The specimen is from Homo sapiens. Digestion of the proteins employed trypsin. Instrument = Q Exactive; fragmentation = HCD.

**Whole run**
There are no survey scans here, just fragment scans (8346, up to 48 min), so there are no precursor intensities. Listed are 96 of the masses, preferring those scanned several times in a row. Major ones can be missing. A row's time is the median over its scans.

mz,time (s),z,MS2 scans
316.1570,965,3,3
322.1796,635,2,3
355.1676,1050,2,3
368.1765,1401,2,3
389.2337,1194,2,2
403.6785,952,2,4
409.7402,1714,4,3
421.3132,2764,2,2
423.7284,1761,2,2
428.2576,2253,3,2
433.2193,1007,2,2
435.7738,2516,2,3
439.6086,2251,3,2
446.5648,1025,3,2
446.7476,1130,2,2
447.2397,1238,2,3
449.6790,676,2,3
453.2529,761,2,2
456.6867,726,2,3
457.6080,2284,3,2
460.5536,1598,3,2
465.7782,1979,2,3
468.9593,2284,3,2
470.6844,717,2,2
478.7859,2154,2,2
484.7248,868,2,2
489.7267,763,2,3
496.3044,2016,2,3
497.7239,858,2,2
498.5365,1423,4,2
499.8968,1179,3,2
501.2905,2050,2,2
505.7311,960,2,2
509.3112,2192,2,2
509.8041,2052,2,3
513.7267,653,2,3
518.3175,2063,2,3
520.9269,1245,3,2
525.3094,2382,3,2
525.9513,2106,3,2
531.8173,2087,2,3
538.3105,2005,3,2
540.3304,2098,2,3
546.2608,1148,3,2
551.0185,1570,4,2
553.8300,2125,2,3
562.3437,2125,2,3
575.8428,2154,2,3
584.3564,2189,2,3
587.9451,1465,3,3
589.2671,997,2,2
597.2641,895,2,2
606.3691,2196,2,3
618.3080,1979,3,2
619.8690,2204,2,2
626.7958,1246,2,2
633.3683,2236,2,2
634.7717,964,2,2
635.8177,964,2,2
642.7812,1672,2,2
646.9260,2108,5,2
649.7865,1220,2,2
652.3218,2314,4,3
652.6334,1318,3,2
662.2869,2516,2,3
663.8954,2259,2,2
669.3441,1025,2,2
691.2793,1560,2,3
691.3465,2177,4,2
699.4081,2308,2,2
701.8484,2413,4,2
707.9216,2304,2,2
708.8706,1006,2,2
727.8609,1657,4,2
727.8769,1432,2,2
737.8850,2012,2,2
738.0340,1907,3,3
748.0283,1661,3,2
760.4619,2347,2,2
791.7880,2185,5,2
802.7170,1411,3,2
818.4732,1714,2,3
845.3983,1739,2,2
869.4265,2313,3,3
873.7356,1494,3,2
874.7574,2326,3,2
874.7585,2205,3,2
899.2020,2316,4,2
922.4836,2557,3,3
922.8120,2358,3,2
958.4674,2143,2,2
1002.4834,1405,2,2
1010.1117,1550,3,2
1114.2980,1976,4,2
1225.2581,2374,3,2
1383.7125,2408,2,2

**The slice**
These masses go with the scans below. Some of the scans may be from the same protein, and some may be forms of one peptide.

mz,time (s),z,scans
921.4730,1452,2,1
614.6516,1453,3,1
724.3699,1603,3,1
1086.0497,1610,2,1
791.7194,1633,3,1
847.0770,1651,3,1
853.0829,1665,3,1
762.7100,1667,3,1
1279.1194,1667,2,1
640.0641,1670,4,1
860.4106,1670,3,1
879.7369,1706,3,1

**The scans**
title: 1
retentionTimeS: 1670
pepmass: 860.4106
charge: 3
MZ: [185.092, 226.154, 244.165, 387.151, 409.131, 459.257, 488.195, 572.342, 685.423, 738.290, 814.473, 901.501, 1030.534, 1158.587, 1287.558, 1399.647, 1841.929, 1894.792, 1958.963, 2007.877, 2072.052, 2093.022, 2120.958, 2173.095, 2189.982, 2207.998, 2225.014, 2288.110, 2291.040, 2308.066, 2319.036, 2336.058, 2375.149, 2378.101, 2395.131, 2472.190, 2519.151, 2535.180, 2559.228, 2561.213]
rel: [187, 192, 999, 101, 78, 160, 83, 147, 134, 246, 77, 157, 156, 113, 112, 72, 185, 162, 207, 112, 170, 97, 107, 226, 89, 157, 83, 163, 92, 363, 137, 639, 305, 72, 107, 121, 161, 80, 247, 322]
Annotated peaks: -
Call: unassigned

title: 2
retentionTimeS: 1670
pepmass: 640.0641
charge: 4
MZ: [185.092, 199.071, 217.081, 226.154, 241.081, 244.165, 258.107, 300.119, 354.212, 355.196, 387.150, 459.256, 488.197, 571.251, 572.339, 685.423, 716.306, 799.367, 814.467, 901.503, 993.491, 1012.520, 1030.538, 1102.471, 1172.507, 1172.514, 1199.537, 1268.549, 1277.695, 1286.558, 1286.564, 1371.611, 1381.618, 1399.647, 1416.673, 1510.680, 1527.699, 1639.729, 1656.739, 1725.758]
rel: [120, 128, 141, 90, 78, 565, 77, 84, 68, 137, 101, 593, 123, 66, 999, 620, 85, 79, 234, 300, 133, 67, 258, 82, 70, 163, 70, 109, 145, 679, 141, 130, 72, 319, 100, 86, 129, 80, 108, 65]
Annotated peaks: 244.165 -> y2 +PK; 459.256 -> y4 +SQ; 572.339 -> y5 +L; 685.423 -> y6 +I; 814.467 -> y7 +E; 901.503 -> y8 +S; 1030.538 -> y9 +E; 185.092 -> b2 +SP; 387.150 -> b4 +SD; 488.197 -> b5 +T; 716.306 -> b7 +LD; 1172.514 -> b11; 1286.558 -> b12 +N; 1399.647 -> b13 +L; 1527.699 -> b14 +Q; 1656.739 -> b15 +E; 226.154 -> y2-H2O; 354.212 -> y3-H2O; 355.196 -> y3-NH3; 1012.520 -> y9-H2O; 1268.549 -> b12-H2O; 1510.680 -> b14-NH3; 1639.729 -> b15-NH3; 1725.758 -> b16-H2O; 199.071 -> int. DT-H2O; 217.081 -> int. DT; 258.107 -> int. QE; 300.119 -> int. PSD
Call: SPSDTLDGRNENLQESEILSQPK (99%)

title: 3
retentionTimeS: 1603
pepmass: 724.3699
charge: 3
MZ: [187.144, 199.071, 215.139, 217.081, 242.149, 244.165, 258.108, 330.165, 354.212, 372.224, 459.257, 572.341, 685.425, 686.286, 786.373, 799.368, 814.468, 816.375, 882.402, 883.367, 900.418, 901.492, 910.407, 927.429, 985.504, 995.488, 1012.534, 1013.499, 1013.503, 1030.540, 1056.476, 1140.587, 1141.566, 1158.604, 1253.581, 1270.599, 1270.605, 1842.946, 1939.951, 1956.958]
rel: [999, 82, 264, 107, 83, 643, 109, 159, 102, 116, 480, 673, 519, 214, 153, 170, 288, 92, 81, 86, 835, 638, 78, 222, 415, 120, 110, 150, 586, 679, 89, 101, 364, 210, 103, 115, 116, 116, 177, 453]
Compared with scan 2, the neutral mass is about 386.14 Da lighter. The peaks in common include scan 2's y2, y4, y5, y6, y7, y8 and y9. Moved by the same mass: that scan's b7 to 330.165 (b3 here), b11 to 786.373 (b7 here), b12 to 900.418 (b8 here), b13 to 1013.503 (b9 here), b14 to 1141.566 (b10 here).
Annotated peaks: 244.165 -> y2 +PK; 372.224 -> y3 +Q; 459.257 -> y4 +S; 572.341 -> y5 +L; 685.425 -> y6 +I; 814.468 -> y7 +E; 901.492 -> y8 +S; 1030.540 -> y9 +E; 1158.604 -> y10 +Q; 1956.958 -> y17; 215.139 -> b2 +TL; 330.165 -> b3 +D; 786.373 -> b7; 900.418 -> b8 +N; 1013.503 -> b9 +L; 1141.566 -> b10 +Q; 1270.605 -> b11 +E; 354.212 -> y3-H2O; 1012.534 -> y9-H2O; 1140.587 -> y10-H2O; 1939.951 -> y17-NH3; 882.402 -> b8-H2O; 995.488 -> b9-H2O; 1253.581 -> b11-NH3; 187.144 -> a2; 985.504 -> a9; 199.071 -> int. ES-H2O; 217.081 -> int. ES; 242.149 -> int. LQ; 258.108 -> int. QE
Call: TLDGRNENLQESEILSQPK (99%)

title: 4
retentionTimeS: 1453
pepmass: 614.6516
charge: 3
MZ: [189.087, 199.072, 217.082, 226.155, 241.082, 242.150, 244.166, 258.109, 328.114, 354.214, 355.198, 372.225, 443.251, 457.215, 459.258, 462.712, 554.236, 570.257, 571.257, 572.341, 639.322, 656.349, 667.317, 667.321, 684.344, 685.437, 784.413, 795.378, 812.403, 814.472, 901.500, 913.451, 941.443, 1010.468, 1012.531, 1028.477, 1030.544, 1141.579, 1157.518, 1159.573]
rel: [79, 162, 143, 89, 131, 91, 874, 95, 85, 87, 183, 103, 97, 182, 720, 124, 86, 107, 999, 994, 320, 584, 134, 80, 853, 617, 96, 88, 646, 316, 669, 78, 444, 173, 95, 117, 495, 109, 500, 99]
Against scan 3, this peptide measures about 329.15 Da lighter. Recurring here: scan 3's y2, y3, y4, y5, y7, y8 and y9. Shifted by that mass: that scan's b7 to 457.215 (b4 here), b8 to 571.257 (b5 here), b9 to 684.344 (b6 here), b10 to 812.403 (b7 here), b11 to 941.443 (b8 here).
Annotated peaks: 244.166 -> y2 +PK; 372.225 -> y3 +Q; 459.258 -> y4 +S; 572.341 -> y5 +L; 814.472 -> y7 +EI; 901.500 -> y8 +S; 1030.544 -> y9 +E; 457.215 -> b4; 571.257 -> b5 +N; 684.344 -> b6 +L; 812.403 -> b7 +Q; 941.443 -> b8 +E; 1028.477 -> b9 +S; 1157.518 -> b10 +E; 226.155 -> y2-H2O; 354.214 -> y3-H2O; 355.198 -> y3-NH3; 1012.531 -> y9-H2O; 1141.579 -> y10-NH3; 554.236 -> b5-NH3; 667.317 -> b6-NH3; 795.378 -> b7-NH3; 462.712 -> b8-NH3²⁺; 1010.468 -> b9-H2O; 570.257 -> b10-H2O²⁺; 656.349 -> a6; 784.413 -> a7; 913.451 -> a8; 189.087 -> int. ES-CO; 199.072 -> int. ES-H2O; 217.082 -> int. ES; 242.150 -> int. LQ; 258.109 -> int. QE; 443.251 -> int. SEIL
Call: GRNENLQESEILSQPK (99%)

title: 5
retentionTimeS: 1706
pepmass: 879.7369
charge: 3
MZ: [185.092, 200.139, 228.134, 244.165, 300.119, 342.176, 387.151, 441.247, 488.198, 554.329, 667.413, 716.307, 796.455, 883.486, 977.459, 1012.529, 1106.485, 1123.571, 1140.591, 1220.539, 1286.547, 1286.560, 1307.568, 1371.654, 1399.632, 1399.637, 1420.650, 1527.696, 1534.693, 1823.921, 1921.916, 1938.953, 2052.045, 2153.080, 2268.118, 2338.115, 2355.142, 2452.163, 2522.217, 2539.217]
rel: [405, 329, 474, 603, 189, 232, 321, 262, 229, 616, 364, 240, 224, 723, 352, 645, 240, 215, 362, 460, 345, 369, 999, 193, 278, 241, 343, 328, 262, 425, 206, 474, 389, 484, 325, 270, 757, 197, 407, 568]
Compared with scan 2, the neutral mass is about 79.96 Da heavier. Shared peaks include scan 2's b2, b4, b5, b7, b12, b13, b14 and y2.
Annotated peaks: 244.165 -> y2 +PK; 1921.916 -> y16; 185.092 -> b2 +SP; 387.151 -> b4 +SD; 488.198 -> b5 +T; 716.307 -> b7 +LD; 1286.560 -> b12; 1399.637 -> b13 +L; 1527.696 -> b14 +Q; 441.247 -> y4-H3PO4; 554.329 -> y5-H3PO4; 667.413 -> y6-H3PO4; 796.455 -> y7-H3PO4; 883.486 -> y8-H3PO4; 1012.529 -> y9-H3PO4; 1140.591 -> y10-H3PO4; 1220.539 -> y10-H2O; 1823.921 -> y16-H3PO4; 1938.953 -> y17-H3PO4; 2052.045 -> y18-H3PO4; 2153.080 -> y19-H3PO4; 2268.118 -> y20-H3PO4; 2355.142 -> y21-H3PO4; 2452.163 -> y22-H3PO4; 1371.654 -> a13; 200.139 -> int. NL-CO; 228.134 -> int. NL; 300.119 -> int. PSD
Call: SPSDTLDGRNENLQESEILS[Phospho]QPK (95%)

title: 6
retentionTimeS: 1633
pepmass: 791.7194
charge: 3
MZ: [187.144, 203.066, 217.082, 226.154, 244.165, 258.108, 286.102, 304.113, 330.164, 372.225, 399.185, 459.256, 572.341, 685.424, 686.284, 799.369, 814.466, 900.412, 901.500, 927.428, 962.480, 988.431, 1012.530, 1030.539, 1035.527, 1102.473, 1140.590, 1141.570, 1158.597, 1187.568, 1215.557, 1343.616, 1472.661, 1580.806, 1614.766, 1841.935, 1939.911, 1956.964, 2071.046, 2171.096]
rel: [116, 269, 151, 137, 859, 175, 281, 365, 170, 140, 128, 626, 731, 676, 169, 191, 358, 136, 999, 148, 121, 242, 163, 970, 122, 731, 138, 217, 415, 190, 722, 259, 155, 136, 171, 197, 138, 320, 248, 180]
Against scan 2, the neutral mass is about 184.09 Da lighter. Shared peaks include scan 2's y2, y4, y5, y6, y7, y8 and y9. Shifted by that mass: that scan's b4 to 203.066 (b2 here), b5 to 304.113 (b3 here), b11 to 988.431 (b9 here), b12 to 1102.473 (b10 here), b13 to 1215.557 (b11 here).
Annotated peaks: 244.165 -> y2 +PK; 372.225 -> y3 +Q; 459.256 -> y4 +S; 572.341 -> y5 +L; 685.424 -> y6 +I; 814.466 -> y7 +E; 901.500 -> y8 +S; 1030.539 -> y9 +E; 1158.597 -> y10 +Q; 1841.935 -> y16; 1956.964 -> y17 +D; 1035.527 -> y18²⁺ +L; 2171.096 -> y19 +T; 203.066 -> b2 +SD; 304.113 -> b3 +T; 988.431 -> b9; 1102.473 -> b10 +N; 1215.557 -> b11 +L; 1343.616 -> b12 +Q; 1472.661 -> b13 +E; 226.154 -> y2-H2O; 1012.530 -> y9-H2O; 1140.590 -> y10-H2O; 1141.570 -> y10-NH3; 286.102 -> b3-H2O; 399.185 -> b4-H2O; 1187.568 -> a11; 217.082 -> int. DT; 258.108 -> int. QE; 330.164 -> int. DTL
Call: SDTLDGRNENLQESEILSQPK (99%)

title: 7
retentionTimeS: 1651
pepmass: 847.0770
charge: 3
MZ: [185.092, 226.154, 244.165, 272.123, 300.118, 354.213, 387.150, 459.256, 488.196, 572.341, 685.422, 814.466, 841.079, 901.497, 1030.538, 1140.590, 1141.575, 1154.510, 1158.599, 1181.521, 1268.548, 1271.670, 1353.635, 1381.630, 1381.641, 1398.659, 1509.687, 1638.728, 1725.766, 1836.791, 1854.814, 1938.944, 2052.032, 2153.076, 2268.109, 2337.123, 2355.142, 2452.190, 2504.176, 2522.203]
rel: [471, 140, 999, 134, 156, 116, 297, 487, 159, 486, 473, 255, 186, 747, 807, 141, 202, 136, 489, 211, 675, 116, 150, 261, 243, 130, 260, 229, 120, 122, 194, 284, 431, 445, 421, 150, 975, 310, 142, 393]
Against scan 2, this peptide measures about 18.02 Da lighter. Shared peaks include that scan's b5, y2, y4, y5, y6, y7, y8 and y9. Shifted by that mass: that scan's b11 to 1154.510, b12 to 1268.548, b13 to 1381.630, b14 to 1509.687, b15 to 1638.728.
Annotated peaks: 244.165 -> y2 +PK; 459.256 -> y4 +SQ; 572.341 -> y5 +L; 685.422 -> y6 +I; 814.466 -> y7 +E; 901.497 -> y8 +S; 1030.538 -> y9 +E; 1158.599 -> y10 +Q; 1271.670 -> y11 +L; 1938.944 -> y17; 2052.032 -> y18 +L; 2153.076 -> y19 +T; 2268.109 -> y20 +D; 2355.142 -> y21 +S; 2452.190 -> y22 +P; 185.092 -> b2 +SP; 272.123 -> b3 +S; 387.150 -> b4 +D; 488.196 -> b5 +T; 1154.510 -> b11; 1268.548 -> b12 +N; 1381.630 -> b13 +L; 1509.687 -> b14 +Q; 1638.728 -> b15 +E; 1725.766 -> b16 +S; 1854.814 -> b17 +E; 226.154 -> y2-H2O; 354.213 -> y3-H2O; 1140.590 -> y10-H2O; 1141.575 -> y10-NH3; 2337.123 -> y21-H2O; 1836.791 -> b17-H2O; 1353.635 -> a13; 841.079 -> precursor-H2O³⁺; 300.118 -> int. PSD
Call: SPSDTLD[Dehydrated]GRNENLQESEILSQPK (80%)

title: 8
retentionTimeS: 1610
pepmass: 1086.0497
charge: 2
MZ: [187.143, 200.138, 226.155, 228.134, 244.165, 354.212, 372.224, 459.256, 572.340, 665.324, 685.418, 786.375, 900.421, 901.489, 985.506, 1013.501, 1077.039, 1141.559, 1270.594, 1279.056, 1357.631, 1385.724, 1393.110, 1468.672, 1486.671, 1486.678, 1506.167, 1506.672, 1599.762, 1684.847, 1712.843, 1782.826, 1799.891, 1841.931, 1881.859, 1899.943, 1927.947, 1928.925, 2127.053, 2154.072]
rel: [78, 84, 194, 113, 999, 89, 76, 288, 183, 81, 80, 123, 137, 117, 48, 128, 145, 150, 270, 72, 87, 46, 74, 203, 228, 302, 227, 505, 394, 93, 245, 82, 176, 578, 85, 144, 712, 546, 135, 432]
The same neutral mass as scan 3, in a different charge state and at about the same time. Recurring here: that scan's b10, b11, y2, y3, y4, y5, y6 and y8.
Annotated peaks: 244.165 -> y2 +PK; 372.224 -> y3 +Q; 459.256 -> y4 +S; 572.340 -> y5 +L; 685.418 -> y6 +I; 901.489 -> y8 +SE; 1385.724 -> y12; 1841.931 -> y16; 786.375 -> b7; 900.421 -> b8 +N; 1013.501 -> b9 +L; 1141.559 -> b10 +Q; 1270.594 -> b11 +E; 1357.631 -> b12 +S; 1486.678 -> b13 +E; 1599.762 -> b14 +I; 1712.843 -> b15 +L; 1799.891 -> b16 +S; 1927.947 -> b17 +Q; 226.155 -> y2-H2O; 354.212 -> y3-H2O; 1468.672 -> b13-H2O; 187.143 -> a2; 985.506 -> a9; 1684.847 -> a15; 1899.943 -> a17; 1077.039 -> precursor-H2O²⁺; 200.138 -> int. NL-CO; 228.134 -> int. NL
Call: TLDGRNENLQESEILSQPK (99%)

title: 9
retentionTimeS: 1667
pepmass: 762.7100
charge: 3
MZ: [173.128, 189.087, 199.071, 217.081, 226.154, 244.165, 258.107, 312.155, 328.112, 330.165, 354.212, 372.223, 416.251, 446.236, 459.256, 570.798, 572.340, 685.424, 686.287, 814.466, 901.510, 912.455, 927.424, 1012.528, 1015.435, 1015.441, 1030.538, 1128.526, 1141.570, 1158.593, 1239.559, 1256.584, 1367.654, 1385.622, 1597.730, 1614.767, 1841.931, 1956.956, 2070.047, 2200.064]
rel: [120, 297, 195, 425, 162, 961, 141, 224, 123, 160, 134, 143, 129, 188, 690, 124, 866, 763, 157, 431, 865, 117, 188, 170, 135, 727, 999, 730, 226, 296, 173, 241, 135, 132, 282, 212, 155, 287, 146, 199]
Compared with scan 6, the neutral mass is about 87.03 Da lighter. Recurring here: that scan's y4, y5, y6, y7, y9, y10, y16 and y17. Shifted by that mass: scan 6's b3 to 217.081 (b2 here), b10 to 1015.441 (b9 here), b11 to 1128.526 (b10 here), b12 to 1256.584 (b11 here), b13 to 1385.622 (b12 here).
Annotated peaks: 244.165 -> y2 +PK; 372.223 -> y3 +Q; 459.256 -> y4 +S; 572.340 -> y5 +L; 685.424 -> y6 +I; 814.466 -> y7 +E; 1030.538 -> y9 +ES; 1158.593 -> y10 +Q; 1841.931 -> y16; 1956.956 -> y17 +D; 2070.047 -> y18 +L; 217.081 -> b2 +DT; 330.165 -> b3 +L; 1015.441 -> b9; 1128.526 -> b10 +L; 1256.584 -> b11 +Q; 1385.622 -> b12 +E; 226.154 -> y2-H2O; 354.212 -> y3-H2O; 1012.528 -> y9-H2O; 1141.570 -> y10-NH3; 570.798 -> y10-H2O²⁺; 912.455 -> y16-H2O²⁺; 199.071 -> b2-H2O; 312.155 -> b3-H2O; 1239.559 -> b11-NH3; 189.087 -> a2; 258.107 -> int. QE
Call: DTLDGRNENLQESEILSQPK (99%)

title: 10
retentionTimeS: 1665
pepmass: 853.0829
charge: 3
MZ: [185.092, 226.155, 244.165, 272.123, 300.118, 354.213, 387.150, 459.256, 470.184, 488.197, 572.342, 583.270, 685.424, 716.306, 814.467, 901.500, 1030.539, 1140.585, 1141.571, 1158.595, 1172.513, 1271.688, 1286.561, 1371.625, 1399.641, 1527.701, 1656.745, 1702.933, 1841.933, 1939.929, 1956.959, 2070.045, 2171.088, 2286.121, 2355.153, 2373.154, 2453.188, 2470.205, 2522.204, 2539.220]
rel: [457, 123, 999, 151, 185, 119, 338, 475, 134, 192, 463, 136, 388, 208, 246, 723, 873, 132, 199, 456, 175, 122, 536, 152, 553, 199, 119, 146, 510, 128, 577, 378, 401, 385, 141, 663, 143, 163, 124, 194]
Same neutral mass as scan 2, at another charge and at about the same time. The peaks in common include scan 2's b15, y2, y4, y5, y6, y7, y8 and y9.
Annotated peaks: 244.165 -> y2 +PK; 459.256 -> y4 +SQ; 572.342 -> y5 +L; 685.424 -> y6 +I; 814.467 -> y7 +E; 901.500 -> y8 +S; 1030.539 -> y9 +E; 1158.595 -> y10 +Q; 1271.688 -> y11 +L; 1841.933 -> y16; 1956.959 -> y17 +D; 2070.045 -> y18 +L; 2171.088 -> y19 +T; 2286.121 -> y20 +D; 2373.154 -> y21 +S; 2470.205 -> y22 +P; 185.092 -> b2 +SP; 272.123 -> b3 +S; 387.150 -> b4 +D; 488.197 -> b5 +T; 716.306 -> b7 +LD; 1172.513 -> b11; 1286.561 -> b12 +N; 1399.641 -> b13 +L; 1527.701 -> b14 +Q; 1656.745 -> b15 +E; 226.155 -> y2-H2O; 354.213 -> y3-H2O; 1140.585 -> y10-H2O; 1141.571 -> y10-NH3; 1939.929 -> y17-NH3; 2355.153 -> y21-H2O; 2453.188 -> y22-NH3; 470.184 -> b5-H2O; 583.270 -> b6-H2O; 300.118 -> int. PSD
Call: SPSDTLDGRNENLQESEILSQPK (99%)

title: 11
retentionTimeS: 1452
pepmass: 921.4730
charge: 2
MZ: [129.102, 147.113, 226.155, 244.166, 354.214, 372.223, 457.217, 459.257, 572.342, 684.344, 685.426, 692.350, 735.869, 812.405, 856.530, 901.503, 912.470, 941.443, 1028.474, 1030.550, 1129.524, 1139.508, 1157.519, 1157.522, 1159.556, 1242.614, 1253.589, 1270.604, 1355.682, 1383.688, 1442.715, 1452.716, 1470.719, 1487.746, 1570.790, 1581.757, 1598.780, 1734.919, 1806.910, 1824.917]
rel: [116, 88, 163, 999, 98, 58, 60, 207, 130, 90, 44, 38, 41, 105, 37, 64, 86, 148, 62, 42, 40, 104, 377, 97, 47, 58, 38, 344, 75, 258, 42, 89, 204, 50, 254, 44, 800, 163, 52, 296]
Same neutral mass as scan 4, at another charge and at about the same time. Recurring here: that scan's b9, b10, y2, y3, y4, y5, y8 and y9.
Annotated peaks: 147.113 -> y1 +K; 244.166 -> y2 +P; 372.223 -> y3 +Q; 459.257 -> y4 +S; 572.342 -> y5 +L; 685.426 -> y6 +I; 901.503 -> y8 +SE; 1030.550 -> y9 +E; 457.217 -> b4; 684.344 -> b6 +NL; 812.405 -> b7 +Q; 941.443 -> b8 +E; 1028.474 -> b9 +S; 1157.519 -> b10 +E; 1270.604 -> b11 +I; 1383.688 -> b12 +L; 692.350 -> b12²⁺; 1470.719 -> b13 +S; 735.869 -> b13²⁺; 1598.780 -> b14 +Q; 129.102 -> y1-H2O; 226.155 -> y2-H2O; 354.214 -> y3-H2O; 1139.508 -> b10-H2O; 1253.589 -> b11-NH3; 1452.716 -> b13-H2O; 1581.757 -> b14-NH3; 1129.524 -> a10; 1242.614 -> a11; 1570.790 -> a14; 912.470 -> precursor-H2O²⁺
Call: GRNENLQESEILSQPK (99%)

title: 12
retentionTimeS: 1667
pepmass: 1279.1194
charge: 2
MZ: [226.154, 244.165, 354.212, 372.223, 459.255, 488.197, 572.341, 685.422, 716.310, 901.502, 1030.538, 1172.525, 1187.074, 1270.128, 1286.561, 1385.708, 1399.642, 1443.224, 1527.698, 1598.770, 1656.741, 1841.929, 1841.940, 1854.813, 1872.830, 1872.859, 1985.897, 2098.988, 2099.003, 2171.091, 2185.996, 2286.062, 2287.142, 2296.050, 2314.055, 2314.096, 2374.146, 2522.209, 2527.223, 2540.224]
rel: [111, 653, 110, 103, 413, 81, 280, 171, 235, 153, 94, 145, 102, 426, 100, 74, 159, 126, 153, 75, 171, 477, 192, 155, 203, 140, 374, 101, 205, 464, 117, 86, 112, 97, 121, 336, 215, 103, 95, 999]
The same neutral mass as scan 10, at another charge and at about the same time. Shared peaks include scan 10's y2, y4, y5, y6, y8, y9, y16 and y19.
Annotated peaks: 244.165 -> y2 +PK; 372.223 -> y3 +Q; 459.255 -> y4 +S; 572.341 -> y5 +L; 685.422 -> y6 +I; 901.502 -> y8 +SE; 1030.538 -> y9 +E; 1385.708 -> y12 +NLQ; 1841.940 -> y16; 2171.091 -> y19 +TLD; 1187.074 -> y21²⁺ +SD; 488.197 -> b5; 716.310 -> b7 +LD; 1172.525 -> b11; 1286.561 -> b12 +N; 1399.642 -> b13 +L; 1527.698 -> b14 +Q; 1656.741 -> b15 +E; 1872.830 -> b17 +SE; 1985.897 -> b18 +I; 2098.988 -> b19 +L; 2185.996 -> b20 +S; 2314.096 -> b21 +Q; 226.154 -> y2-H2O; 354.212 -> y3-H2O; 1854.813 -> b17-H2O; 2296.050 -> b21-H2O; 1270.128 -> precursor-H2O²⁺
Call: SPSDTLDGRNENLQESEILSQPK (99%)

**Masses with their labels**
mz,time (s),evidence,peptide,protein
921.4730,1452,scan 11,GRNENLQESEILSQPK,PALB2
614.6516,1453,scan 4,GRNENLQESEILSQPK,PALB2
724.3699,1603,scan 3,TLDGRNENLQESEILSQPK,PALB2
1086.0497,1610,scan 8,TLDGRNENLQESEILSQPK,PALB2
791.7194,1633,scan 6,SDTLDGRNENLQESEILSQPK,PALB2
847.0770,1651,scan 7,SPSDTLD[Dehydrated]GRNENLQESEILSQPK (uncertain),"PALB2, if the peptide is right"
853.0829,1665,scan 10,SPSDTLDGRNENLQESEILSQPK,PALB2
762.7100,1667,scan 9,DTLDGRNENLQESEILSQPK,PALB2
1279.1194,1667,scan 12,SPSDTLDGRNENLQESEILSQPK,PALB2
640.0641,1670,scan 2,SPSDTLDGRNENLQESEILSQPK,PALB2
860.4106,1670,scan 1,no label,-
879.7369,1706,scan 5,SPSDTLDGRNENLQESEILS[Phospho]QPK,PALB2

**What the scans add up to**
- Scans 2, 3, 4, 5, 6, 8, 9, 10, 11 and 12: 5 peptides of Partner and localizer of BRCA2 (PALB2, Q86YC2). These scans cover residues 357-379 of its 1186 residues. Scan 7 may belong here too.